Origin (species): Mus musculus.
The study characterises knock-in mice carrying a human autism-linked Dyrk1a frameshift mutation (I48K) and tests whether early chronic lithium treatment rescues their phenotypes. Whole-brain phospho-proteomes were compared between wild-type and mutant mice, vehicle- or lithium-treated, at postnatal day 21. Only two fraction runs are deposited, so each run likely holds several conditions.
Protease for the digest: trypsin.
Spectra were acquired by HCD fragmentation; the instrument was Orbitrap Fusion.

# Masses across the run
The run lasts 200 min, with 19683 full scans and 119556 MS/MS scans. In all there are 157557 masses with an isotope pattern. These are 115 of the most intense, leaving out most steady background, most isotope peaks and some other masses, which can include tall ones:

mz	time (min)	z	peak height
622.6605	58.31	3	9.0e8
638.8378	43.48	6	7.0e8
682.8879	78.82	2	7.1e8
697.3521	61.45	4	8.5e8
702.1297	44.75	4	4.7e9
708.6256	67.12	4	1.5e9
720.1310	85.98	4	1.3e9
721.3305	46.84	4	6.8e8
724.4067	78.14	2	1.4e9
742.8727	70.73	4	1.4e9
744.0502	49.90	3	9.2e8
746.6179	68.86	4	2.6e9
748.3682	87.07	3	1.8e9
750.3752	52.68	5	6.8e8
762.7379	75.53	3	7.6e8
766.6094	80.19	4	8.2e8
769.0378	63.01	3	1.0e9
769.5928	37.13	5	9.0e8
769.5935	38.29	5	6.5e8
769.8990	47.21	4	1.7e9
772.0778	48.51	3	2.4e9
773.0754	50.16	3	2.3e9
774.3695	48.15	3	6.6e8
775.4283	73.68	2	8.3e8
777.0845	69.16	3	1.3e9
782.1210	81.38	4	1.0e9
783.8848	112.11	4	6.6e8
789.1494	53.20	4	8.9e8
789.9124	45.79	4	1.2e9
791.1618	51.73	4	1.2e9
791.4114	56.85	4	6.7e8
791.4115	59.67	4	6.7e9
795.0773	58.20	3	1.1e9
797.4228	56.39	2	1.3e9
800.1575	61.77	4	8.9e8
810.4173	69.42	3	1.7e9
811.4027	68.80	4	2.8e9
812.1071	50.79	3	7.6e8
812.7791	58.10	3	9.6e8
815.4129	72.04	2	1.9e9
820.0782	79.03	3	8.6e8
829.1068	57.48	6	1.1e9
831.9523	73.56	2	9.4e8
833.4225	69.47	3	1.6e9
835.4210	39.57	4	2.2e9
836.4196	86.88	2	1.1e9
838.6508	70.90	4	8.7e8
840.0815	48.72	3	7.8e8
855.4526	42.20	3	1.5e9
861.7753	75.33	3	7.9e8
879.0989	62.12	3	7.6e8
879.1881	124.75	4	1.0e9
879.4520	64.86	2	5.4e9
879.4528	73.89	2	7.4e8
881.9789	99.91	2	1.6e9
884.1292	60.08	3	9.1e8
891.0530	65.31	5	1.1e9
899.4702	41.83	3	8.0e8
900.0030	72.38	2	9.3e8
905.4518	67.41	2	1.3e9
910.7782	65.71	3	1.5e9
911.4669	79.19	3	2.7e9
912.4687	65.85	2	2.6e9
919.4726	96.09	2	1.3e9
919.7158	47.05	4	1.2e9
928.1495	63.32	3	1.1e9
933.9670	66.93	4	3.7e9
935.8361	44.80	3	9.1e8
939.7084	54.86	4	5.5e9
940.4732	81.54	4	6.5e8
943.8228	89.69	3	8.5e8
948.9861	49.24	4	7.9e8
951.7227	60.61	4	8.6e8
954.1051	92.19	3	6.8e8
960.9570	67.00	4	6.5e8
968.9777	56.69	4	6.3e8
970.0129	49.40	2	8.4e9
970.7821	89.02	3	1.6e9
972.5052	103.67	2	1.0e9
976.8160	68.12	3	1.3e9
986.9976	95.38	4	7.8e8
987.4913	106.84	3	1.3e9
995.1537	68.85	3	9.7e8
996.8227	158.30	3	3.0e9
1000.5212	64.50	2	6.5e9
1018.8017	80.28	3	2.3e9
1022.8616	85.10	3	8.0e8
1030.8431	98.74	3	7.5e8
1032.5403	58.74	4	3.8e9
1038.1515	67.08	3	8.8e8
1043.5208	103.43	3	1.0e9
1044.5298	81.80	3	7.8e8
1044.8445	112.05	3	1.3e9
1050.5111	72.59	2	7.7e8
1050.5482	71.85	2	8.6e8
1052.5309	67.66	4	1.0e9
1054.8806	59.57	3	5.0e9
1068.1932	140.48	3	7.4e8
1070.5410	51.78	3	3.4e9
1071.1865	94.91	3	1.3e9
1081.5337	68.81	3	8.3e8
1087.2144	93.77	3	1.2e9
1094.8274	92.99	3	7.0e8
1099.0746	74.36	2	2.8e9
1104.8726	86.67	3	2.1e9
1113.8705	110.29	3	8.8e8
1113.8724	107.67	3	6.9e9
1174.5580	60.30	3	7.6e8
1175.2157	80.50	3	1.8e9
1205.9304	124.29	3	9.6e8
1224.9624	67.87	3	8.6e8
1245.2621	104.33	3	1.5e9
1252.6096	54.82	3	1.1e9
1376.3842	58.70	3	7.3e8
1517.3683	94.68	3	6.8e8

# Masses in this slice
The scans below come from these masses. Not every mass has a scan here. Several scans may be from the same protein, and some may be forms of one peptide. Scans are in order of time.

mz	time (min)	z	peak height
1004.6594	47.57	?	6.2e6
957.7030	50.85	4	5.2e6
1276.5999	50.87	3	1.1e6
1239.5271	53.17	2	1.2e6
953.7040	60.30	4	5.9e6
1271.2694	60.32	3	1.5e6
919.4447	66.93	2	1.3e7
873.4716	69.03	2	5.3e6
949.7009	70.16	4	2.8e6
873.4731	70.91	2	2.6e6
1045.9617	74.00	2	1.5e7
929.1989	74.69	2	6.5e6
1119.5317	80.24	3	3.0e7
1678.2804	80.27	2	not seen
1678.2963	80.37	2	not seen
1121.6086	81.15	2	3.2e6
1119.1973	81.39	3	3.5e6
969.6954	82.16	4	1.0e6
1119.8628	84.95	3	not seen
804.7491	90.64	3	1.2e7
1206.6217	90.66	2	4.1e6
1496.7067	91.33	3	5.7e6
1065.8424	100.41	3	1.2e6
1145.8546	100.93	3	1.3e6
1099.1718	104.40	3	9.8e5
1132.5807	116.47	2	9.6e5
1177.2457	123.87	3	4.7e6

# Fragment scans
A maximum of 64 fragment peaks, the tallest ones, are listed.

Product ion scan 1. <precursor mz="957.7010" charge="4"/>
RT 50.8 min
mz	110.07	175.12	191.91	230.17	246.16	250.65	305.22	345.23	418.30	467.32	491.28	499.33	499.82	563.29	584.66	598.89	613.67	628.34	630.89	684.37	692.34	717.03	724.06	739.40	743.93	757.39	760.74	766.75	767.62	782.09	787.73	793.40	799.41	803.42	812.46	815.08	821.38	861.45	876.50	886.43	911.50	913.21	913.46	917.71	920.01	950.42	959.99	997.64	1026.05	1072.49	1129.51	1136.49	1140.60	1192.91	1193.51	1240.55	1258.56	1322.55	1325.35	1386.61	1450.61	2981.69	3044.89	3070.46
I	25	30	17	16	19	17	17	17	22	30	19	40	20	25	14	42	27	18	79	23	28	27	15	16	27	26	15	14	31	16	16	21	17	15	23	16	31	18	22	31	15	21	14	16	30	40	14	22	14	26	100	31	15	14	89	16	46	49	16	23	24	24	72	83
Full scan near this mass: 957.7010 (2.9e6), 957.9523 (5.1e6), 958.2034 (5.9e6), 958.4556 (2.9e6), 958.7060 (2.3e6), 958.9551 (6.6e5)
Interpreted peaks: {"175.12": "y1", "246.16": "y2", "345.23": "y3", "692.34": "y6", "821.38": "y7", "950.42": "y8", "1136.49": "y10", "1193.51": "y11", "1322.55": "y12", "1450.61": "y13", "418.30": "b1", "997.64": "b3", "861.45": "b9^2", "717.03": "b13^3", "793.40": "b15^3", "628.34": "y6-CH4SO", "757.39": "y7-CH4SO", "886.43": "y8-CH4SO", "1072.49": "y10-CH4SO", "1129.51": "y11-CH4SO", "1258.56": "y12-CH4SO", "1386.61": "y13-CH4SO", "630.89": "b6-H3PO4^2", "743.93": "b8-H3PO4^2", "812.46": "b9-H3PO4^2", "876.50": "b10-H3PO4^2", "920.01": "b11-H3PO4^2", "959.99": "b11-H2O^2", "1026.05": "b13-H3PO4^2", "1140.60": "b15-H3PO4^2", "110.07": "imm. H", "305.22": "tag ion"}
Ranked matches:
  [+304.2071]-LM[+15.9949]K[+304.2071]PPS[+79.9663]PEHQSPDTQQEGGEEEEAM[+15.9949]VAR: secure, 99%

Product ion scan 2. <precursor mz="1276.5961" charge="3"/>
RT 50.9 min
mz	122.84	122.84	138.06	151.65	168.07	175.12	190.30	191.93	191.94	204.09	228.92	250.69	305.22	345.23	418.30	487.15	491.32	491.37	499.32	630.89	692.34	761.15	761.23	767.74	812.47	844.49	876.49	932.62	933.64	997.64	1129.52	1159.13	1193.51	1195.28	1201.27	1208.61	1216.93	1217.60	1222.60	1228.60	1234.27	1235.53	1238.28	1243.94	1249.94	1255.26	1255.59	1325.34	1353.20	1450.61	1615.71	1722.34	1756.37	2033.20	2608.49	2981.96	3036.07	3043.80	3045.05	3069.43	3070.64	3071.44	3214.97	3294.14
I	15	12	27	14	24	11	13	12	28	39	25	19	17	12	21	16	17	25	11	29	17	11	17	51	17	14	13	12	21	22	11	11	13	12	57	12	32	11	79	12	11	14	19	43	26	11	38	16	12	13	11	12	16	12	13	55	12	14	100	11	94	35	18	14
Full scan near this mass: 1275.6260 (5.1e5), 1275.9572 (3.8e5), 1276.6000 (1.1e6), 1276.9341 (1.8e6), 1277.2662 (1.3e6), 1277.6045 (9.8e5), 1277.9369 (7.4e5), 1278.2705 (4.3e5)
The same neutral mass as scan 1, at another charge and at about the same time. Recurring here: that scan's b1, b3, y1, y3, y6, y11 and y13.
Interpreted peaks: {"175.12": "y1", "345.23": "y3", "692.34": "y6", "1193.51": "y11", "1450.61": "y13", "1235.53": "y22^2", "418.30": "b1", "997.64": "b3", "499.32": "b3^2", "1129.52": "y11-CH4SO", "933.64": "b3-CH4SO", "630.89": "b6-H3PO4^2", "812.47": "b9-H3PO4^2", "876.49": "b10-H3PO4^2", "1243.94": "precursor-H3PO4^3", "1255.26": "precursor-CH4SO^3", "305.22": "tag ion", "1255.59": "precursor-CH4SO^3 13C"}
Ranked matches:
  [+304.2071]-LM[+15.9949]K[+304.2071]PPS[+79.9663]PEHQSPDTQQEGGEEEEAM[+15.9949]VAR: probable, 90%

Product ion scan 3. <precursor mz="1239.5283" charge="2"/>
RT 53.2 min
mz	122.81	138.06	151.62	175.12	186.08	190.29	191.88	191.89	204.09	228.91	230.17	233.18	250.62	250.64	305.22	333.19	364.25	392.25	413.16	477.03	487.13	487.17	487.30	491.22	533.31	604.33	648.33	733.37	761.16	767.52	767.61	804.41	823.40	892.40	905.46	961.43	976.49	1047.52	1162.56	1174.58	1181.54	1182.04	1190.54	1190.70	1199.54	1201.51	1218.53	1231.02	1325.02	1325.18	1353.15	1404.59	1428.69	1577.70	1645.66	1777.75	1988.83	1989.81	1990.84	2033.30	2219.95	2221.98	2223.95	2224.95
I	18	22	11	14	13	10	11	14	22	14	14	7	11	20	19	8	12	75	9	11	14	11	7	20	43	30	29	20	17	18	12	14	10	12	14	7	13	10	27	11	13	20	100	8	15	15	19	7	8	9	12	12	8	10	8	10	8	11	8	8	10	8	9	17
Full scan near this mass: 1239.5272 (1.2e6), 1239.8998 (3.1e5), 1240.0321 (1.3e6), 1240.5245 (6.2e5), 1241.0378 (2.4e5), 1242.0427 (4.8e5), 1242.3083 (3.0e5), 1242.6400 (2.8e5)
Interpreted peaks: {"175.12": "y1", "333.19": "y3", "533.31": "y5", "648.33": "y6", "892.40": "y8", "392.25": "b1", "604.33": "b3", "733.37": "b4", "804.41": "b5", "905.46": "b6", "976.49": "b7", "1047.52": "b8", "1162.56": "b9", "961.43": "y9-H3PO4", "1218.53": "y11-H3PO4", "1404.59": "y13-H3PO4", "1988.83": "y19-H3PO4", "364.25": "a1", "1190.54": "precursor-H3PO4^2", "1231.02": "precursor-NH3^2", "305.22": "tag ion"}
Ranked matches:
  [+304.2071]-SPDEATAADQES[+79.9663]EDDLSASR: secure, 99%

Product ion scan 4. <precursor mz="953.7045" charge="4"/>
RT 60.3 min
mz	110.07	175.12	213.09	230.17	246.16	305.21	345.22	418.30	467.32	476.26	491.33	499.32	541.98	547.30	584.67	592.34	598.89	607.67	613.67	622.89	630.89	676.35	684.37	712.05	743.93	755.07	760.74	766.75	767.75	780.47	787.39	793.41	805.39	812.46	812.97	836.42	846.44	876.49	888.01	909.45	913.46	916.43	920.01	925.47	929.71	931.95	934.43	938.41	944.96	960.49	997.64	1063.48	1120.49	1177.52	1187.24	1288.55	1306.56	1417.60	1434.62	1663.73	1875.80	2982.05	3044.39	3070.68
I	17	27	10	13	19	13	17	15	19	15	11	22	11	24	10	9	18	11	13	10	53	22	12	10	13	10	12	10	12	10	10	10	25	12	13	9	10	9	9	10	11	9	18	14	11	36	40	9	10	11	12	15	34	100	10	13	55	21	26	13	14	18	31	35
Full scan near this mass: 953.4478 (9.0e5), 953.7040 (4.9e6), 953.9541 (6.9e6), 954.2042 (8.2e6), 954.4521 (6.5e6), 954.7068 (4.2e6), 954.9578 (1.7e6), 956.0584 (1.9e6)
Against scan 2, this peptide measures about 15.98 Da lighter. Shared peaks include scan 2's b1, b3, b3^2, y1 and y3. Shifted by that mass: that scan's y11 to 1177.52, y13 to 1434.62.
Interpreted peaks: {"175.12": "y1", "246.16": "y2", "345.22": "y3", "476.26": "y4", "547.30": "y5", "676.35": "y6", "805.39": "y7", "934.43": "y8", "1063.48": "y9", "1120.49": "y10", "1177.52": "y11", "1306.56": "y12", "1434.62": "y13", "1663.73": "y15", "1875.80": "y17", "938.41": "y17^2", "418.30": "b1", "997.64": "b3", "499.32": "b3^2", "1288.55": "y12-H2O", "1417.60": "y13-NH3", "630.89": "b6-H3PO4^2", "743.93": "b8-H3PO4^2", "812.46": "b9-H3PO4^2", "876.49": "b10-H3PO4^2", "920.01": "b11-H3PO4^2", "213.09": "internal PD", "110.07": "imm. H", "305.21": "tag ion", "812.97": "b9-H3PO4^2 13C"}
Ranked matches:
  [+304.2071]-LM[+15.9949]K[+304.2071]PPS[+79.9663]PEHQSPDTQQEGGEEEEAMVAR: secure, 99%

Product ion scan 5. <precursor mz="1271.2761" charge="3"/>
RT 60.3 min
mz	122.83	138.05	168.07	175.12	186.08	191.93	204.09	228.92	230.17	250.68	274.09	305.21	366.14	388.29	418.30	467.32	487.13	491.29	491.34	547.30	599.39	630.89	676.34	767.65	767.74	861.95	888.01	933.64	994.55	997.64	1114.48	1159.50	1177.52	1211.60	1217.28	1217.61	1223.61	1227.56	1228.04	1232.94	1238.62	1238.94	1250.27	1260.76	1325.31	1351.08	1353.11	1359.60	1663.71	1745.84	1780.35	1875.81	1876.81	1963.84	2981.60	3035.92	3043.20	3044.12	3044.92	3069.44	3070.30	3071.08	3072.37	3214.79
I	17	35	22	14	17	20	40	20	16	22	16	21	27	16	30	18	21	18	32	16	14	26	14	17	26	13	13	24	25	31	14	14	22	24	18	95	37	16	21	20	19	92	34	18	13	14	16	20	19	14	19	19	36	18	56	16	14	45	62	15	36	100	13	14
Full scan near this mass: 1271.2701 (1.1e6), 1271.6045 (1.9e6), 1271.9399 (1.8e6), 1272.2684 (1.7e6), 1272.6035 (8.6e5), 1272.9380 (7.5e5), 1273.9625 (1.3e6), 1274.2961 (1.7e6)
The same neutral mass as scan 4, at another charge and at about the same time. Shared peaks include scan 4's b1, b3, y1, y5, y6, y11, y15 and y17.
Interpreted peaks: {"175.12": "y1", "547.30": "y5", "676.34": "y6", "1177.52": "y11", "1663.71": "y15", "1875.81": "y17", "1114.48": "y20^2", "418.30": "b1", "997.64": "b3", "1159.50": "y11-H2O", "1260.76": "b6-H3PO4", "630.89": "b6-H3PO4^2", "1238.62": "precursor-H3PO4^3", "305.21": "tag ion", "1876.81": "y17 13C"}
Ranked matches:
  [+304.2071]-LM[+15.9949]K[+304.2071]PPS[+79.9663]PEHQSPDTQQEGGEEEEAMVAR: probable, 90%

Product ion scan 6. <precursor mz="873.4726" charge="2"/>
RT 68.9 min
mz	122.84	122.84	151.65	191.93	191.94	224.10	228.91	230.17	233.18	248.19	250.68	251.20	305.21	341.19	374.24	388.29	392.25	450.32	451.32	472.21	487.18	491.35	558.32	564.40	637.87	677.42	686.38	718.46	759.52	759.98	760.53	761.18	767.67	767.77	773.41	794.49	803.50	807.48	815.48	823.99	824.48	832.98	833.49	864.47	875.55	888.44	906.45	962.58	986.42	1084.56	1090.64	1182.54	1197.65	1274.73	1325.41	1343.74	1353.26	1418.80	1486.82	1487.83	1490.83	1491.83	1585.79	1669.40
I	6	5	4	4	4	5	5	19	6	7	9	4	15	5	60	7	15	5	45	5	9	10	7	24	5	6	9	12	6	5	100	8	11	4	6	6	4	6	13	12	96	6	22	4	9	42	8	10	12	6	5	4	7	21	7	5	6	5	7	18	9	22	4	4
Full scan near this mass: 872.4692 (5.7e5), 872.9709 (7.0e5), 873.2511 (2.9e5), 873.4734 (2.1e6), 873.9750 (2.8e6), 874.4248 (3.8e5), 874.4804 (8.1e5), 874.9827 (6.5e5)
Interpreted peaks: {"451.32": "y1", "564.40": "y2", "760.53": "y4", "875.55": "y5", "962.58": "y6", "1090.64": "y7", "1274.73": "y9", "637.87": "y9^2", "472.21": "b1", "986.42": "b6", "1182.54": "b8", "558.32": "b3-H3PO4", "686.38": "b4-H3PO4", "773.41": "b5-H3PO4", "888.44": "b6-H3PO4", "1084.56": "b8-H3PO4", "1197.65": "b9-H3PO4", "824.48": "precursor-H3PO4^2", "864.47": "precursor-H2O^2", "305.21": "tag ion"}
Ranked matches:
  [+304.2071]-S[+79.9663]PSQSDPVLK[+304.2071]: secure, 99%

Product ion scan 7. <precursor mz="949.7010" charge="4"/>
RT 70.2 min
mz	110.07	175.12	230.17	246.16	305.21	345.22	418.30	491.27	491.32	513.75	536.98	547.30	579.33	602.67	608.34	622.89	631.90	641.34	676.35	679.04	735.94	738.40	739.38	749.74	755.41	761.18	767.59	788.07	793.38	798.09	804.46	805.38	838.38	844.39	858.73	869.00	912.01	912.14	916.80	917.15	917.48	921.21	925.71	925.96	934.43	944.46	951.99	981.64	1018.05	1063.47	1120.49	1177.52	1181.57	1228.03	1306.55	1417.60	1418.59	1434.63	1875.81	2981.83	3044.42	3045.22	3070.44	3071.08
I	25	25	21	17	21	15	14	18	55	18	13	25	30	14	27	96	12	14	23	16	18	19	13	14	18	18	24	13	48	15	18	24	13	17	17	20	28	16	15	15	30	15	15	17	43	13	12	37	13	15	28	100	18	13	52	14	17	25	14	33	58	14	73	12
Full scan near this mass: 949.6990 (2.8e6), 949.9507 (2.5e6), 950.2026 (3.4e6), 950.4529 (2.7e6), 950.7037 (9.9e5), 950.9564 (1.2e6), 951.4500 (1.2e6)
Relative to scan 4, this peptide measures about 16.01 Da lighter. Shared peaks include that scan's y7, y8, y9, y10, y11, y12, y13 and y17. Moved by the same mass, divided by the ion's charge: scan 4's b3 to 981.64, b3^2 to 491.32.
Interpreted peaks: {"175.12": "y1", "246.16": "y2", "345.22": "y3", "547.30": "y5", "676.35": "y6", "805.38": "y7", "934.43": "y8", "1063.47": "y9", "1120.49": "y10", "1177.52": "y11", "1306.55": "y12", "1434.63": "y13", "1875.81": "y17", "418.30": "b1", "981.64": "b3", "491.32": "b3^2", "917.48": "b10^2", "1181.57": "b15^2", "788.07": "b15^3", "1417.60": "y13-NH3", "622.89": "b6-H3PO4^2", "735.94": "b8-H3PO4^2", "804.46": "b9-H3PO4^2", "912.01": "b11-H3PO4^2", "951.99": "b11-H2O^2", "1018.05": "b13-H3PO4^2", "110.07": "imm. H", "305.21": "tag ion"}
Ranked matches:
  [+304.2071]-LMK[+304.2071]PPS[+79.9663]PEHQSPDTQQEGGEEEEAMVAR: secure, 99%

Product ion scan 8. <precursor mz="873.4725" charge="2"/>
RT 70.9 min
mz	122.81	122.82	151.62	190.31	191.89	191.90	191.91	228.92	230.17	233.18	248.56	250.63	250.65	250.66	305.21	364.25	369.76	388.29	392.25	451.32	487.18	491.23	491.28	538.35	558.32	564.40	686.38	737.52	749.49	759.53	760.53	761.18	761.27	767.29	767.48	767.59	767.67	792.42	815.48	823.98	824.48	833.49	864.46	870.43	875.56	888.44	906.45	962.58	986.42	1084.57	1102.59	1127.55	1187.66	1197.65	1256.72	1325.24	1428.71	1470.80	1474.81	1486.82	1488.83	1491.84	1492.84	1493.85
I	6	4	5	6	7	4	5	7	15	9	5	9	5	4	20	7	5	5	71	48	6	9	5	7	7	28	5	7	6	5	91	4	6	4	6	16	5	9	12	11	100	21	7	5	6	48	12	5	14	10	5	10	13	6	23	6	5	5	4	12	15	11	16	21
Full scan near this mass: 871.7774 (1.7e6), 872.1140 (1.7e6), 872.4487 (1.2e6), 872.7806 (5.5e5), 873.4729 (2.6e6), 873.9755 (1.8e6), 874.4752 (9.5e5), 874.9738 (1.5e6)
Same precursor as scan 6, but 2 min later. A modification may sit on another residue here, which would move the fragments between the two sites. The peaks in common include scan 6's b6, y1, y2, y4, y5 and y6.
Interpreted peaks: {"451.32": "y1", "564.40": "y2", "760.53": "y4", "875.56": "y5", "962.58": "y6", "392.25": "b1", "986.42": "b6", "1256.72": "y9-H3PO4", "558.32": "b3-H3PO4", "686.38": "b4-H3PO4", "888.44": "b6-H3PO4", "1084.57": "b8-H3PO4", "1197.65": "b9-H3PO4", "364.25": "a1", "824.48": "precursor-H3PO4^2", "864.46": "precursor-H2O^2", "305.21": "tag ion"}
Ranked matches:
  [+304.2071]-SPS[+79.9663]QSDPVLK[+304.2071]: probable, 95%

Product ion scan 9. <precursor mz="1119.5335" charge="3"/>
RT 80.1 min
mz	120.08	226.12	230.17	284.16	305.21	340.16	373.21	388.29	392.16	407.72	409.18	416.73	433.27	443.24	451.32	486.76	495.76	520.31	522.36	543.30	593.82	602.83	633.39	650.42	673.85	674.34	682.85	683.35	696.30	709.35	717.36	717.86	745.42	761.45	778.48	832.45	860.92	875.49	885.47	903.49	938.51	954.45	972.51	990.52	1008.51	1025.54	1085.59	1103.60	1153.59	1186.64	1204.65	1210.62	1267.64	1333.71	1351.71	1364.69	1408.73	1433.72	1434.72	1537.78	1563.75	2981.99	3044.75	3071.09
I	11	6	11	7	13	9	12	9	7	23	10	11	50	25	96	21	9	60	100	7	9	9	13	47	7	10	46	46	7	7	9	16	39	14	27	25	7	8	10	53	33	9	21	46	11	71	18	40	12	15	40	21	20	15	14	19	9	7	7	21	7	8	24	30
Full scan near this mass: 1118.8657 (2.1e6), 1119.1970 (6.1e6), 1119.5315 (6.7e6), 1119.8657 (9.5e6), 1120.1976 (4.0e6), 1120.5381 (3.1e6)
Interpreted peaks: {"451.32": "y1", "522.36": "y2", "650.42": "y3", "778.48": "y4", "938.51": "y5", "1025.54": "y6", "1153.59": "y7", "1210.62": "y8", "1267.64": "y9", "1364.69": "y10", "682.85": "y10^2", "433.27": "b1", "520.31": "b2", "745.42": "b4", "832.45": "b5", "903.49": "b6", "990.52": "b7", "1103.60": "b8", "1204.65": "b9", "1351.71": "b10", "1408.73": "b11", "1537.78": "b12", "633.39": "y3-NH3", "761.45": "y4-NH3", "1008.51": "y6-NH3", "673.85": "y10-H2O^2", "674.34": "y10-NH3^2", "1433.72": "y11-H3PO4", "717.36": "y11-H3PO4^2", "860.92": "y14-H3PO4^2", "885.47": "b6-H2O", "972.51": "b7-H2O", "1085.59": "b8-H2O", "1186.64": "b9-H2O", "1333.71": "b10-H2O", "875.49": "a6", "226.12": "internal PQ", "340.16": "internal PGGQ", "120.08": "imm. F", "305.21": "tag ion", "683.35": "y10^2 13C", "717.86": "y11-H3PO4^2 13C", "1434.72": "y11-H3PO4 13C"}
Ranked matches:
  [+304.2071]-QSPQSASLTFGEGTES[+79.9663]PGGQSC[+57.0215]QQAK[+304.2071] with an M+1 precursor: probable, 95%

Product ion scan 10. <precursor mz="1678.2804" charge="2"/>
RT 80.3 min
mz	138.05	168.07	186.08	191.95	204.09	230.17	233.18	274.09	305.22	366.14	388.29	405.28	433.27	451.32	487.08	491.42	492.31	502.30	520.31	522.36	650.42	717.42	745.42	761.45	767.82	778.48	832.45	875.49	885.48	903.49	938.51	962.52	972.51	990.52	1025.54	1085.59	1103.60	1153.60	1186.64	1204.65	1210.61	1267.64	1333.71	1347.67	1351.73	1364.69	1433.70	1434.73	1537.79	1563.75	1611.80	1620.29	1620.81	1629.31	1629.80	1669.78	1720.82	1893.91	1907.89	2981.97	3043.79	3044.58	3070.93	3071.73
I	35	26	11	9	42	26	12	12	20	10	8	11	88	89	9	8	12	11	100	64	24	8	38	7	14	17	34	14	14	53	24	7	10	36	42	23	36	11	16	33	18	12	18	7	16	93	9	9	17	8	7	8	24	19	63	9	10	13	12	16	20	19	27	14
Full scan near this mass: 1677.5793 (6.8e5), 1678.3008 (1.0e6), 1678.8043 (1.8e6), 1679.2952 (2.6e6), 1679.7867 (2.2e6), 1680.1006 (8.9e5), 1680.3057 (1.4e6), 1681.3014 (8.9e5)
Interpreted peaks: {"451.32": "y1", "522.36": "y2", "650.42": "y3", "778.48": "y4", "938.51": "y5", "1025.54": "y6", "1153.60": "y7", "1210.61": "y8", "1267.64": "y9", "1364.69": "y10", "433.27": "b1", "520.31": "b2", "745.42": "b4", "832.45": "b5", "903.49": "b6", "990.52": "b7", "1103.60": "b8", "1204.65": "b9", "1351.73": "b10", "1537.79": "b12", "761.45": "y4-NH3", "1347.67": "y10-NH3", "1433.70": "y11-H3PO4", "1720.82": "y14-H3PO4", "502.30": "b2-H2O", "885.48": "b6-H2O", "972.51": "b7-H2O", "1085.59": "b8-H2O", "1186.64": "b9-H2O", "1333.71": "b10-H2O", "1893.91": "b16-H3PO4", "405.28": "a1", "492.31": "a2", "717.42": "a4", "875.49": "a6", "962.52": "a7", "1629.31": "precursor-H3PO4^2", "1669.78": "precursor-NH3^2", "305.22": "tag ion", "1629.80": "precursor-H3PO4^2 13C"}
Ranked matches:
  [+304.2071]-QSPQSASLTFGEGTES[+79.9663]PGGQSC[+57.0215]QQAK[+304.2071]: probable, 85%

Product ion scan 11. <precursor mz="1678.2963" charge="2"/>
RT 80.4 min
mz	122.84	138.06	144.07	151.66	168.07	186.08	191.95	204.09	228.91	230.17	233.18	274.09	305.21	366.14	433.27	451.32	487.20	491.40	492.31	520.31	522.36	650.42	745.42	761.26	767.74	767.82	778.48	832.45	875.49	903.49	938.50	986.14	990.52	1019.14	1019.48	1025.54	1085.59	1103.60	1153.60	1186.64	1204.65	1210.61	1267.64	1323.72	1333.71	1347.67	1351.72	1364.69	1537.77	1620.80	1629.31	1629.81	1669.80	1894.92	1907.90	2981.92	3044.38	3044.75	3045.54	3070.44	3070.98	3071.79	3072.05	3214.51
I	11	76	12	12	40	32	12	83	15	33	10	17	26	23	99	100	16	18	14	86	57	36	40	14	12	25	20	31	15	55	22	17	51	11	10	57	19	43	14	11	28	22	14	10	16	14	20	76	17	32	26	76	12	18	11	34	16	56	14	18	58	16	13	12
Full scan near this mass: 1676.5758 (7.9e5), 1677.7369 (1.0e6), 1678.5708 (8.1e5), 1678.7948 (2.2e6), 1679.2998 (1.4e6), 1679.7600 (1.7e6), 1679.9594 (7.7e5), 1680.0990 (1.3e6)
The same precursor as scan 10 and at about the same time. Recurring here: that scan's y3, y4, y5, y6, y7, y8, y9 and y10.
Interpreted peaks: {"451.32": "y1", "522.36": "y2", "650.42": "y3", "778.48": "y4", "938.50": "y5", "1025.54": "y6", "1153.60": "y7", "1210.61": "y8", "1267.64": "y9", "1364.69": "y10", "433.27": "b1", "520.31": "b2", "745.42": "b4", "832.45": "b5", "903.49": "b6", "990.52": "b7", "1103.60": "b8", "1204.65": "b9", "1351.72": "b10", "1537.77": "b12", "1347.67": "y10-NH3", "1085.59": "b8-H2O", "1186.64": "b9-H2O", "1333.71": "b10-H2O", "492.31": "a2", "875.49": "a6", "1323.72": "a10", "1629.31": "precursor-H3PO4^2", "305.21": "tag ion", "1629.81": "precursor-H3PO4^2 13C"}
Ranked matches:
  [+304.2071]-QSPQSASLTFGEGTES[+79.9663]PGGQSC[+57.0215]QQAK[+304.2071]: probable, 90%
  [+304.2071]-QSPQSASLTFGEGT[+79.9663]ESPGGQSC[+57.0215]QQAK[+304.2071]: outside chance, 10%
The doubt is over which residue is modified.

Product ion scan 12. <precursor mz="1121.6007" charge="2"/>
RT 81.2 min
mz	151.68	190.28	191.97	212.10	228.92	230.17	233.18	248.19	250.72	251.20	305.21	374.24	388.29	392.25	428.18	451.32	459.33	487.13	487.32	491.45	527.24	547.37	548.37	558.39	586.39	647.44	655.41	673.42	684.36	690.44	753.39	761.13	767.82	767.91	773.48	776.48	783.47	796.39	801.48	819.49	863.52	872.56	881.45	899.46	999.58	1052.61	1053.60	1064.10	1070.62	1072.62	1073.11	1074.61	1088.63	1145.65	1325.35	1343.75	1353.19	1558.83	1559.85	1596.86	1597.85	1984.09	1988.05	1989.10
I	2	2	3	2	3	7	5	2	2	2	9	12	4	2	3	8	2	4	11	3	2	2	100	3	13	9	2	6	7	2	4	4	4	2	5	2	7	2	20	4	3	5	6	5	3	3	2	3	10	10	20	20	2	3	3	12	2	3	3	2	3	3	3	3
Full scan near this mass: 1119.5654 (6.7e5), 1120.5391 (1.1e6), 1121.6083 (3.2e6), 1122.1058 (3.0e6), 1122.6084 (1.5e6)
Interpreted peaks: {"451.32": "y1", "548.37": "y2", "647.44": "y3", "776.48": "y4", "863.52": "y5", "1074.61": "y7", "1145.65": "y8", "1343.75": "y10", "1558.83": "y12", "684.36": "b3", "899.46": "b5", "487.32": "b2-H3PO4", "586.39": "b3-H3PO4", "673.42": "b4-H3PO4", "753.39": "b4-H2O", "801.48": "b5-H3PO4", "881.45": "b5-H2O", "999.58": "b7-H3PO4", "1070.62": "b8-H3PO4", "1596.86": "b13-H3PO4", "1072.62": "precursor-H3PO4^2", "212.10": "internal PN", "428.18": "internal PNSE", "527.24": "internal PNSEV", "305.21": "tag ion", "1073.11": "precursor-H3PO4^2 13C"}
Ranked matches:
  [+304.2071]-S[+79.9663]LVSQPTAPNSEVPK[+304.2071]: secure, 99%

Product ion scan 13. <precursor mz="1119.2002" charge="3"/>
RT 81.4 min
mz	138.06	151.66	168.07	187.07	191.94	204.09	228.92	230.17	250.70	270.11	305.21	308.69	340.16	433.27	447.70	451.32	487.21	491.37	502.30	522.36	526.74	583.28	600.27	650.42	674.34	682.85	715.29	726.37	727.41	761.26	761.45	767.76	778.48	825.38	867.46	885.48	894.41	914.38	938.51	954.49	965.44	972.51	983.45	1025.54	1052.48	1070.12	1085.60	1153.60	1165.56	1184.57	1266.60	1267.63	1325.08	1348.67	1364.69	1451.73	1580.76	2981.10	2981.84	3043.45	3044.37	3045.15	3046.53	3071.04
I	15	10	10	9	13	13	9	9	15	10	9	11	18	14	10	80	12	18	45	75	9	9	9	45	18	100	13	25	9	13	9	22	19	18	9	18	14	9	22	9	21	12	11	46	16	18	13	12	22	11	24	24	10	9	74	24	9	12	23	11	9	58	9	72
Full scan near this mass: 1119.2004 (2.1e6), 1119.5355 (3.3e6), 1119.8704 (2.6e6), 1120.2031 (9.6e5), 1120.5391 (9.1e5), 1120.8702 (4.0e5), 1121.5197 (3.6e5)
The same neutral mass as scan 11, at another charge. A modification may sit on another residue here, which would move the fragments between the two sites. The peaks in common include scan 11's y2, y3, y4, y5, y6, y7, y9 and y10.
Interpreted peaks: {"451.32": "y1", "522.36": "y2", "650.42": "y3", "778.48": "y4", "938.51": "y5", "1025.54": "y6", "1153.60": "y7", "1267.63": "y9", "1364.69": "y10", "682.85": "y10^2", "1451.73": "y11", "726.37": "y11^2", "1580.76": "y12", "433.27": "b1", "600.27": "b2", "825.38": "b4", "983.45": "b6", "761.45": "y4-NH3", "674.34": "y10-NH3^2", "502.30": "b2-H3PO4", "727.41": "b4-H3PO4", "894.41": "b5-H2O", "885.48": "b6-H3PO4", "965.44": "b6-H2O", "972.51": "b7-H3PO4", "1052.48": "b7-H2O", "1085.60": "b8-H3PO4", "1165.56": "b8-H2O", "1266.60": "b9-H2O", "187.07": "internal GE", "340.16": "internal PGGQ", "305.21": "tag ion"}
Ranked matches:
  [+304.2071]-QS[+79.9663]PQSASLTFGEGTESPGGQSC[+57.0215]QQAK[+304.2071]: secure, 99%

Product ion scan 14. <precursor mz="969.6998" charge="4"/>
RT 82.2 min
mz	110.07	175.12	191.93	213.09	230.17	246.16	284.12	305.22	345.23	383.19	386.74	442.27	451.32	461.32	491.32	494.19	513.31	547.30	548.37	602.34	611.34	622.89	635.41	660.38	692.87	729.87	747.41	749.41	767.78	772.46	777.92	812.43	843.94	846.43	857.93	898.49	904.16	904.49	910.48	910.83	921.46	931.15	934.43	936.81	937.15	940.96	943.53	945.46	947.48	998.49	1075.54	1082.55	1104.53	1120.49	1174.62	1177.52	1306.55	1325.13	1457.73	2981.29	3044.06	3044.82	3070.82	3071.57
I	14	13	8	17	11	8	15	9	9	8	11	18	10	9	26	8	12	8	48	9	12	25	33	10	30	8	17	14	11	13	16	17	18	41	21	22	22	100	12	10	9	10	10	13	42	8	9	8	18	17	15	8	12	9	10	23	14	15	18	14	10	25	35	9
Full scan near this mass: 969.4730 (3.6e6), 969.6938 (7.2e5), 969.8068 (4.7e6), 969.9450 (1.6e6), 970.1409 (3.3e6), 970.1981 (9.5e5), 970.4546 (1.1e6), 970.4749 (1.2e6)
Against scan 7, the neutral mass is about 80.00 Da heavier. The peaks in common include scan 7's y1, y2, y3, y5, y8, y10, y11 and y12.
Interpreted peaks: {"175.12": "y1", "246.16": "y2", "345.23": "y3", "547.30": "y5", "934.43": "y8", "1120.49": "y10", "1177.52": "y11", "1306.55": "y12", "491.32": "b3^2", "622.89": "b6-H3PO4^2", "110.07": "imm. H", "305.22": "tag ion"}
Ranked matches:
  [+304.2071]-LMK[+304.2071]PPS[+79.9663]PEHQS[+79.9663]PDTQQEGGEEEEAMVAR: favoured, 80%
  [+304.2071]-LMK[+304.2071]PPS[+79.9663]PEHQSPDT[+79.9663]QQEGGEEEEAMVAR: outside chance, 5%
The doubt is over which residue is modified.

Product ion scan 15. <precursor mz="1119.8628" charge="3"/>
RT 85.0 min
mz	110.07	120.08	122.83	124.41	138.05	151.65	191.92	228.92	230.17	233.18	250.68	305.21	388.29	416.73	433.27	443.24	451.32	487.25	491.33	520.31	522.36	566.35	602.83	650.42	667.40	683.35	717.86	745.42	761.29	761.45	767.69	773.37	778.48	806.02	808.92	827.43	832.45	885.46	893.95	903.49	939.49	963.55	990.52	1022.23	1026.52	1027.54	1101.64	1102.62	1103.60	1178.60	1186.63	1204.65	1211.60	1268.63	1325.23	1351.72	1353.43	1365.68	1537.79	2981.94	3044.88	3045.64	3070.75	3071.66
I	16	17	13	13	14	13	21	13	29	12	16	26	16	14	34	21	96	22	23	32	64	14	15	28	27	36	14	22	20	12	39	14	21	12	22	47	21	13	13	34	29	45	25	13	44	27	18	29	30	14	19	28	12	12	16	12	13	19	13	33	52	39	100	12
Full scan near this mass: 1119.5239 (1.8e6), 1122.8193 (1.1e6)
Interpreted peaks: {"451.32": "y1", "522.36": "y2", "650.42": "y3", "939.49": "y5", "1026.52": "y6", "1211.60": "y8", "1268.63": "y9", "1365.68": "y10", "683.35": "y10^2", "433.27": "b1", "520.31": "b2", "745.42": "b4", "832.45": "b5", "903.49": "b6", "990.52": "b7", "1103.60": "b8", "1204.65": "b9", "1351.72": "b10", "1537.79": "b12", "761.45": "y4-H2O", "717.86": "y11-H2O^2", "1186.63": "b9-H2O", "120.08": "imm. F", "305.21": "tag ion"}
Ranked matches:
  [+304.2071]-QSPQSASLTFGEGT[+79.9663]ESPGGQSC[+57.0215]Q[+0.9840]QAK[+304.2071] with an M+1 precursor: probable, 85%

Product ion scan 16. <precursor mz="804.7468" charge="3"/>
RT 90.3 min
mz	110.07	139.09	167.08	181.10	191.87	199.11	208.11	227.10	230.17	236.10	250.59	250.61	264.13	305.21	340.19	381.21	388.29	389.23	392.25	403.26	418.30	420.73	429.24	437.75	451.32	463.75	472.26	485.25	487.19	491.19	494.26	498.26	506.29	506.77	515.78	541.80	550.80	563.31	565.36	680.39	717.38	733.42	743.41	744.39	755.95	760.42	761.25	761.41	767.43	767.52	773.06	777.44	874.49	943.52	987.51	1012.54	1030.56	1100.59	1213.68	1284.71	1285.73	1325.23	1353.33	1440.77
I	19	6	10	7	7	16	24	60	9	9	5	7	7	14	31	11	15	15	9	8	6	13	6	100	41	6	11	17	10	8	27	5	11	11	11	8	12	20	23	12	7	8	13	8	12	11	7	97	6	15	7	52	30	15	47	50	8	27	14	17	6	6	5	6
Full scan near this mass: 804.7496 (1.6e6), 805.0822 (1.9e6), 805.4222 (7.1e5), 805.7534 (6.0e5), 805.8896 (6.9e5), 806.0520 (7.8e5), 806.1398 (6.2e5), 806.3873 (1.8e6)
Interpreted peaks: {"451.32": "y1", "565.36": "y2", "680.39": "y3", "777.44": "y4", "389.23": "y4^2", "874.49": "y5", "437.75": "y5^2", "392.25": "b1", "506.29": "b2", "563.31": "b3", "761.41": "b5", "987.51": "b7", "1100.59": "b8", "1213.68": "b9", "1284.71": "b10", "760.42": "y4-NH3", "429.24": "y5-NH3^2", "943.52": "y6-H3PO4", "472.26": "y6-H3PO4^2", "1030.56": "y7-H3PO4", "515.78": "y7-H3PO4^2", "743.41": "b5-H2O", "744.39": "b5-NH3", "1440.77": "b12-H3PO4", "733.42": "a5", "181.10": "internal PT-H2O", "199.11": "internal PT", "227.10": "internal PE", "340.19": "internal PEL", "305.21": "tag ion"}
Ranked matches:
  [+304.2071]-SNGPTPELLASS[+79.9663]PPDNK[+304.2071]: secure, 98%

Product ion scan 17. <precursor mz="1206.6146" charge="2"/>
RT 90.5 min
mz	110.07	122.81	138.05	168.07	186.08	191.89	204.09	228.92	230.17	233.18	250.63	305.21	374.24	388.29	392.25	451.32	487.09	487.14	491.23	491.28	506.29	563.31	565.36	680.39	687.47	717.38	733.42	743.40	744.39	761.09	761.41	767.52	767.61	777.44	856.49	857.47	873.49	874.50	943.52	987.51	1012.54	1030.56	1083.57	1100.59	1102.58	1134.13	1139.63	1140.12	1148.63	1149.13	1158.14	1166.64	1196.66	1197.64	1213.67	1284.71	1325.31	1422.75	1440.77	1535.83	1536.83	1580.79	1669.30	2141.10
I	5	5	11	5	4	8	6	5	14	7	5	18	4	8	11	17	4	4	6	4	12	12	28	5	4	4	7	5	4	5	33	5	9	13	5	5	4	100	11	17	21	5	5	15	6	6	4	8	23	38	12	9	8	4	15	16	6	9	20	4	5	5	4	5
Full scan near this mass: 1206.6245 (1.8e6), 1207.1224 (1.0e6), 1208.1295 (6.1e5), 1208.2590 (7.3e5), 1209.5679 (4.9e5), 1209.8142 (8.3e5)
Same neutral mass as scan 16, at another charge and at about the same time. Shared peaks include that scan's b8, b9, b10, y1, y2, y3, y4 and y5.
Interpreted peaks: {"451.32": "y1", "565.36": "y2", "680.39": "y3", "777.44": "y4", "874.50": "y5", "392.25": "b1", "506.29": "b2", "563.31": "b3", "761.41": "b5", "987.51": "b7", "1100.59": "b8", "1213.67": "b9", "1284.71": "b10", "856.49": "y5-H2O", "857.47": "y5-NH3", "943.52": "y6-H3PO4", "1030.56": "y7-H3PO4", "743.40": "b5-H2O", "1083.57": "b8-NH3", "1196.66": "b9-NH3", "1440.77": "b12-H3PO4", "733.42": "a5", "305.21": "tag ion"}
Ranked matches:
  [+304.2071]-SNGPTPELLASS[+79.9663]PPDNK[+304.2071]: secure, 98%

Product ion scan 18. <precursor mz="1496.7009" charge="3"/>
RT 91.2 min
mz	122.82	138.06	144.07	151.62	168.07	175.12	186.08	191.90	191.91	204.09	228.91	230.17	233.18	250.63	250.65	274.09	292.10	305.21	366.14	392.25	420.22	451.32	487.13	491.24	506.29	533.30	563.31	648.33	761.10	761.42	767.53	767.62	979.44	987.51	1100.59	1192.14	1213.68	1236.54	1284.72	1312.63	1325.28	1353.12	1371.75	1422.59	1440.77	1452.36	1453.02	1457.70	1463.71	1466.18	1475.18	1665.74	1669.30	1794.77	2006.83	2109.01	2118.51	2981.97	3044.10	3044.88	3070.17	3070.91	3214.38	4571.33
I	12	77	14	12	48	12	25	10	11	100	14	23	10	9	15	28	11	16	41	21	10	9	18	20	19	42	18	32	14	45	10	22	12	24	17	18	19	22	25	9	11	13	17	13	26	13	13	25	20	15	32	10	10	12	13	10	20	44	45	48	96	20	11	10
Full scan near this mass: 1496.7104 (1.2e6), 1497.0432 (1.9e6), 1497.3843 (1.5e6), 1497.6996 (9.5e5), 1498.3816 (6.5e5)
Interpreted peaks: {"175.12": "y1", "420.22": "y4", "533.30": "y5", "648.33": "y6", "979.44": "y9", "1236.54": "y11", "1422.59": "y13", "1665.74": "y16", "1794.77": "y17", "2006.83": "y19", "392.25": "b1", "506.29": "b2", "563.31": "b3", "761.42": "b5", "987.51": "b7", "1100.59": "b8", "1213.68": "b9", "1284.72": "b10", "1371.75": "b11", "1466.18": "y25-H3PO4^2", "1440.77": "b12-H2O", "1192.14": "b18-H3PO4^2", "1463.71": "precursor-H3PO4^3", "305.21": "tag ion"}
Ranked matches:
  [+304.2071]-SNGPTPELLASSPPDNK[+304.2071]S[+79.9663]PDEATAADQESEDDLSASR with an M+1 precursor: uncertain, 50%
  [+304.2071]-SNGPTPELLASS[+79.9663]PPDNK[+304.2071]SPDEATAADQESEDDLSASR with an M+1 precursor: uncertain, 50%
The doubt is over which residue is modified.

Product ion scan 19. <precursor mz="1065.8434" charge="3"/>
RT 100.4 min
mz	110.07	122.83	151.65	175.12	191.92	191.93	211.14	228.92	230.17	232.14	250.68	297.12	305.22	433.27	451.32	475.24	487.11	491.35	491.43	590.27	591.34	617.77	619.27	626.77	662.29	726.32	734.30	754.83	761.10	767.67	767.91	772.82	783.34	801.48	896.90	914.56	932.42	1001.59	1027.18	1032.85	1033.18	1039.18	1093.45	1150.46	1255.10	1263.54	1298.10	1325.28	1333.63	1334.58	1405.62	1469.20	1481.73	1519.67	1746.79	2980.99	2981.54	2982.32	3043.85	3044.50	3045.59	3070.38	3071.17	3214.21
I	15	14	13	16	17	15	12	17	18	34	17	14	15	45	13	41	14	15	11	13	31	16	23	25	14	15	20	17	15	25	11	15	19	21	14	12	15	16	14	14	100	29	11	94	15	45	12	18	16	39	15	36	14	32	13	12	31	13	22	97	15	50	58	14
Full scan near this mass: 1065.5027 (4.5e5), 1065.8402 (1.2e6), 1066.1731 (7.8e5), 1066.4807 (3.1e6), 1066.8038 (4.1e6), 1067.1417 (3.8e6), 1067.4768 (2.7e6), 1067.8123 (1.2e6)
Interpreted peaks: {"175.12": "y1", "232.14": "y2", "619.27": "y5", "734.30": "y6", "433.27": "b1", "591.34": "b3", "801.48": "b5", "914.56": "b6", "1001.59": "b7", "772.82": "y13-H3PO4^2", "1033.18": "precursor-H3PO4^3", "305.22": "tag ion"}
Ranked matches:
  [+304.2071]-QASPLISPLLNDQAC[+57.0215]PRT[+79.9663]DDEEEGR: probable, 85%

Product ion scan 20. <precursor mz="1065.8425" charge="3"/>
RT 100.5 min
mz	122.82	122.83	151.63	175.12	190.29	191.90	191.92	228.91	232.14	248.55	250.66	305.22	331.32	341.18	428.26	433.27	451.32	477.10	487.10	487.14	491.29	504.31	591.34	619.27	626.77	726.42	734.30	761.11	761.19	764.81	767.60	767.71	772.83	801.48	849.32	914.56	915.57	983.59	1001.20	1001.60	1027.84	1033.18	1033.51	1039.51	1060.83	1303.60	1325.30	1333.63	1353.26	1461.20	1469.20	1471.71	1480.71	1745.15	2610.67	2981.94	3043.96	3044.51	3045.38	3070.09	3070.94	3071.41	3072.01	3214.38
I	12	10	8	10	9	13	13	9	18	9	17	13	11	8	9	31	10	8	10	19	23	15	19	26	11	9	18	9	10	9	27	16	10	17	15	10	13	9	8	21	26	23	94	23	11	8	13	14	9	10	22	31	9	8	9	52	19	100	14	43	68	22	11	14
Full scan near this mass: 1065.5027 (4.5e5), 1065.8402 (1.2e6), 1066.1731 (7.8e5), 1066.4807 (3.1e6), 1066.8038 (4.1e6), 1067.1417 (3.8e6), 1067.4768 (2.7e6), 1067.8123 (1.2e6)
Same precursor as scan 19 and at about the same time. The peaks in common include that scan's b3, b5, b6, b7, y1, y2, y5 and y6.
Interpreted peaks: {"175.12": "y1", "232.14": "y2", "619.27": "y5", "734.30": "y6", "849.32": "y7", "433.27": "b1", "504.31": "b2", "591.34": "b3", "801.48": "b5", "914.56": "b6", "1001.60": "b7", "772.83": "y13-H3PO4^2", "983.59": "b7-H2O", "1033.18": "precursor-H3PO4^3", "305.22": "tag ion"}
Ranked matches:
  [+304.2071]-QASPLISPLLNDQAC[+57.0215]PRT[+79.9663]DDEEEGR: secure, 98%

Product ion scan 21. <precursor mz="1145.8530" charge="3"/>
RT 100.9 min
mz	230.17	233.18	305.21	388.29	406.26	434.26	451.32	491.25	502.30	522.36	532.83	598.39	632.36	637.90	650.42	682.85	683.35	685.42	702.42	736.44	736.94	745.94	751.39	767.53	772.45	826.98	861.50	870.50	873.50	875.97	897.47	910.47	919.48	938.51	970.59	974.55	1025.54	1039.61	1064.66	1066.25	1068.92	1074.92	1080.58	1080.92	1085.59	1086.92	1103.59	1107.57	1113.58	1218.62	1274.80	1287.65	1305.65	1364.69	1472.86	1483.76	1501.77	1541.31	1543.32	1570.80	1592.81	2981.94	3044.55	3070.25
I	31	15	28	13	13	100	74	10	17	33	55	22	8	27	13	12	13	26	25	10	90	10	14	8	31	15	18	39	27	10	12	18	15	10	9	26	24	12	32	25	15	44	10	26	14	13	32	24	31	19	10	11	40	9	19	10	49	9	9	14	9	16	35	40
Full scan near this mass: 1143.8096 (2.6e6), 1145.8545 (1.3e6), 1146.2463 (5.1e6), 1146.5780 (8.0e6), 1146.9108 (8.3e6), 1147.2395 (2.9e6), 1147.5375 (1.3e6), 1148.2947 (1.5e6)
Interpreted peaks: {"451.32": "y1", "522.36": "y2", "650.42": "y3", "938.51": "y5", "1025.54": "y6", "1364.69": "y10", "682.85": "y10^2", "502.30": "b2-H3PO4", "1085.59": "b8-H3PO4", "305.21": "tag ion", "683.35": "y10^2 13C"}
Ranked matches:
  [+304.2071]-QS[+79.9663]PQSASLTFGEGTES[+79.9663]PGGQSC[+57.0215]QQAK[+304.2071]: outside chance, 35%
  [+304.2071]-QS[+79.9663]PQSASLT[+79.9663]FGEGTESPGGQSC[+57.0215]QQAK[+304.2071]: outside chance, 20%
  [+304.2071]-QS[+79.9663]PQSASLTFGEGT[+79.9663]ESPGGQSC[+57.0215]QQAK[+304.2071]: outside chance, 5%
  [+304.2071]-QS[+79.9663]PQSAS[+79.9663]LTFGEGTESPGGQSC[+57.0215]QQAK[+304.2071]: outside chance, 5%
The doubt is over which residue is modified.

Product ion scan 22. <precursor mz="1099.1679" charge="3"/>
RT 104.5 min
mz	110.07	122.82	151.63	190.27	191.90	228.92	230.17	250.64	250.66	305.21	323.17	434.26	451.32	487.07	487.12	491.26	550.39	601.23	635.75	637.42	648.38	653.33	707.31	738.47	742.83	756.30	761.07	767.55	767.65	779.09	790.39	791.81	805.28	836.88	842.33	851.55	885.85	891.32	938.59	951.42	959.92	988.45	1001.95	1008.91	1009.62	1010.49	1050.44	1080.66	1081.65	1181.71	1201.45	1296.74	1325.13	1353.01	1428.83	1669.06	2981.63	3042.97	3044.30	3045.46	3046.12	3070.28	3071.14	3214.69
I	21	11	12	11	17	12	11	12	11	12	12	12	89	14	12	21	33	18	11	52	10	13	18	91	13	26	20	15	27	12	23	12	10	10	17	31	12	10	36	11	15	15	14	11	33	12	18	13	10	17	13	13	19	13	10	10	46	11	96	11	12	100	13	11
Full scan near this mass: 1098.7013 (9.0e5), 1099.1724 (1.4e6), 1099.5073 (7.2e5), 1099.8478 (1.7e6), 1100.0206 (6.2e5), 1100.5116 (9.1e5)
Interpreted peaks: {"451.32": "y1", "550.39": "y2", "637.42": "y3", "738.47": "y4", "851.55": "y5", "938.59": "y6", "1009.62": "y7", "1080.66": "y8", "1181.71": "y9", "1296.74": "y10", "653.33": "b3", "790.39": "b4", "1201.45": "b7", "601.23": "b7^2", "988.45": "b6-H3PO4", "635.75": "b8-H3PO4^2", "805.28": "b11-H2O^2", "891.32": "b13-H2O^2", "1008.91": "b16-H3PO4^2", "110.07": "imm. H", "305.21": "tag ion"}
Ranked matches:
  [+304.2071]-C[+57.0215]STHS[+79.9663]EDS[+79.9663]TGTATSLDTAASLTSVK[+304.2071]: favoured, 80%
  [+304.2071]-C[+57.0215]STHS[+79.9663]EDSTGTATS[+79.9663]LDTAASLTSVK[+304.2071]: outside chance, 5%
  [+304.2071]-C[+57.0215]STHS[+79.9663]EDST[+79.9663]GTATSLDTAASLTSVK[+304.2071]: outside chance, 5%
The doubt is over which residue is modified.

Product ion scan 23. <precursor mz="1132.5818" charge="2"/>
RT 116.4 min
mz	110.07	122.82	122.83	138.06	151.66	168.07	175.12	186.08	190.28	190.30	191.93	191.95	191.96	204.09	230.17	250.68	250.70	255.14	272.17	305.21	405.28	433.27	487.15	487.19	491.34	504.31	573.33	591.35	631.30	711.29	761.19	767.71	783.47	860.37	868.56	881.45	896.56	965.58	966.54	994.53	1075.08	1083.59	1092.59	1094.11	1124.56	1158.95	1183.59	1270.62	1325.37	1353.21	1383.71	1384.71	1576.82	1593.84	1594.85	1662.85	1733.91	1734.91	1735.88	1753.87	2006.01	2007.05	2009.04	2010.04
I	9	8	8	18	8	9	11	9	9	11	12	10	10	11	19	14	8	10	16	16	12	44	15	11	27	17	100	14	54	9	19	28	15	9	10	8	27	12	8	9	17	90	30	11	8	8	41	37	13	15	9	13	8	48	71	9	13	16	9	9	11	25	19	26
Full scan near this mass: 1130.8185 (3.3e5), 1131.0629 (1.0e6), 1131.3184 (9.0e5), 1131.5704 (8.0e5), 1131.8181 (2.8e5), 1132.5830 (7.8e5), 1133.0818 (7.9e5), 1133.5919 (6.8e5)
Compared with scan 20, the neutral mass is about 931.36 Da lighter. Recurring here: that scan's b1, b2 and y1.
Interpreted peaks: {"175.12": "y1", "272.17": "y2", "631.30": "y5", "860.37": "y7", "1183.59": "y10", "1270.62": "y11", "1383.71": "y12", "1593.84": "y14", "433.27": "b1", "504.31": "b2", "881.45": "b5", "994.53": "b6", "255.14": "y2-NH3", "1576.82": "y14-NH3", "1733.91": "y16-H3PO4", "573.33": "b3-H3PO4", "783.47": "b5-H3PO4", "896.56": "b6-H3PO4", "405.28": "a1", "966.54": "a6", "1083.59": "precursor-H3PO4^2", "305.21": "tag ion", "1384.71": "y12 13C", "1594.85": "y14 13C", "1734.91": "y16-H3PO4 13C"}
Ranked matches:
  [+304.2071]-QAS[+79.9663]PLISPLLNDQAC[+57.0215]PR: secure, 99%

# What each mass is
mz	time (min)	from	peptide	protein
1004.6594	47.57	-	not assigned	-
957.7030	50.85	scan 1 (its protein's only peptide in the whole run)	[+304.2071]-LM[+15.9949]K[+304.2071]PPS[+79.9663]PEHQSPDTQQEGGEEEEAM[+15.9949]VAR	Morc2a (rests on one peptide)
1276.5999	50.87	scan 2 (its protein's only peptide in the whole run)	[+304.2071]-LM[+15.9949]K[+304.2071]PPS[+79.9663]PEHQSPDTQQEGGEEEEAM[+15.9949]VAR	Morc2a (rests on one peptide)
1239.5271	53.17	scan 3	[+304.2071]-SPDEATAADQES[+79.9663]EDDLSASR	Farp1
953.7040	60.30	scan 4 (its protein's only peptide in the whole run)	[+304.2071]-LM[+15.9949]K[+304.2071]PPS[+79.9663]PEHQSPDTQQEGGEEEEAMVAR	Morc2a (rests on one peptide)
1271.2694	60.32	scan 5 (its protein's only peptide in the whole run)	[+304.2071]-LM[+15.9949]K[+304.2071]PPS[+79.9663]PEHQSPDTQQEGGEEEEAMVAR	Morc2a (rests on one peptide)
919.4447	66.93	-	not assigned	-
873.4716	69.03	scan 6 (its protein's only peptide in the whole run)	[+304.2071]-S[+79.9663]PSQSDPVLK[+304.2071]	Glod4 (rests on one peptide)
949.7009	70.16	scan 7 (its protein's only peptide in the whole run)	[+304.2071]-LMK[+304.2071]PPS[+79.9663]PEHQSPDTQQEGGEEEEAMVAR	Morc2a (rests on one peptide)
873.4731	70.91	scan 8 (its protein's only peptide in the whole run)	[+304.2071]-SPS[+79.9663]QSDPVLK[+304.2071]	Glod4 (rests on one peptide)
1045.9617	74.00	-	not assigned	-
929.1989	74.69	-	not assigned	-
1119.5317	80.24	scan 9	[+304.2071]-QSPQSASLTFGEGTES[+79.9663]PGGQSC[+57.0215]QQAK[+304.2071] with an M+1 precursor	Farp1
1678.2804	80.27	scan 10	[+304.2071]-QSPQSASLTFGEGTES[+79.9663]PGGQSC[+57.0215]QQAK[+304.2071]	Farp1
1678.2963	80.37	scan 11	[+304.2071]-QSPQSASLTFGEGTES[+79.9663]PGGQSC[+57.0215]QQAK[+304.2071] (site uncertain)	Farp1
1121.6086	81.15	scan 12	[+304.2071]-S[+79.9663]LVSQPTAPNSEVPK[+304.2071]	Farp1
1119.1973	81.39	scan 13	[+304.2071]-QS[+79.9663]PQSASLTFGEGTESPGGQSC[+57.0215]QQAK[+304.2071]	Farp1
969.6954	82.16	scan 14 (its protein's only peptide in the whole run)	[+304.2071]-LMK[+304.2071]PPS[+79.9663]PEHQS[+79.9663]PDTQQEGGEEEEAMVAR (site uncertain)	Morc2a (rests on one peptide)
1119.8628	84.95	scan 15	[+304.2071]-QSPQSASLTFGEGT[+79.9663]ESPGGQSC[+57.0215]Q[+0.9840]QAK[+304.2071] with an M+1 precursor	Farp1
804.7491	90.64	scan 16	[+304.2071]-SNGPTPELLASS[+79.9663]PPDNK[+304.2071]	Farp1
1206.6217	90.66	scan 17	[+304.2071]-SNGPTPELLASS[+79.9663]PPDNK[+304.2071]	Farp1
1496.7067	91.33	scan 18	[+304.2071]-SNGPTPELLASSPPDNK[+304.2071]S[+79.9663]PDEATAADQESEDDLSASR with an M+1 precursor (site uncertain)	Farp1
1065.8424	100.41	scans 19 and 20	[+304.2071]-QASPLISPLLNDQAC[+57.0215]PRT[+79.9663]DDEEEGR	Farp1
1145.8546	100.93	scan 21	[+304.2071]-QS[+79.9663]PQSASLTFGEGTES[+79.9663]PGGQSC[+57.0215]QQAK[+304.2071] (only a guess)	Farp1, if the peptide is right
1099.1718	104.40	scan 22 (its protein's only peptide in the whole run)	[+304.2071]-C[+57.0215]STHS[+79.9663]EDS[+79.9663]TGTATSLDTAASLTSVK[+304.2071] (site uncertain)	Gcc1 (rests on one peptide)
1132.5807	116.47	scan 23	[+304.2071]-QAS[+79.9663]PLISPLLNDQAC[+57.0215]PR	Farp1
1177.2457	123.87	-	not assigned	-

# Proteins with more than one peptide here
- Scans 3, 9, 10, 11, 12, 13, 15, 16, 17, 18, 19, 20 and 23: 7 peptides of FERM, ARHGEF and pleckstrin domain-containing protein 1 (Farp1, F8VPU2). These scans cover residues 373-413, 510-534 and 864-900 of its 1048 residues. Scan 21 may belong here too.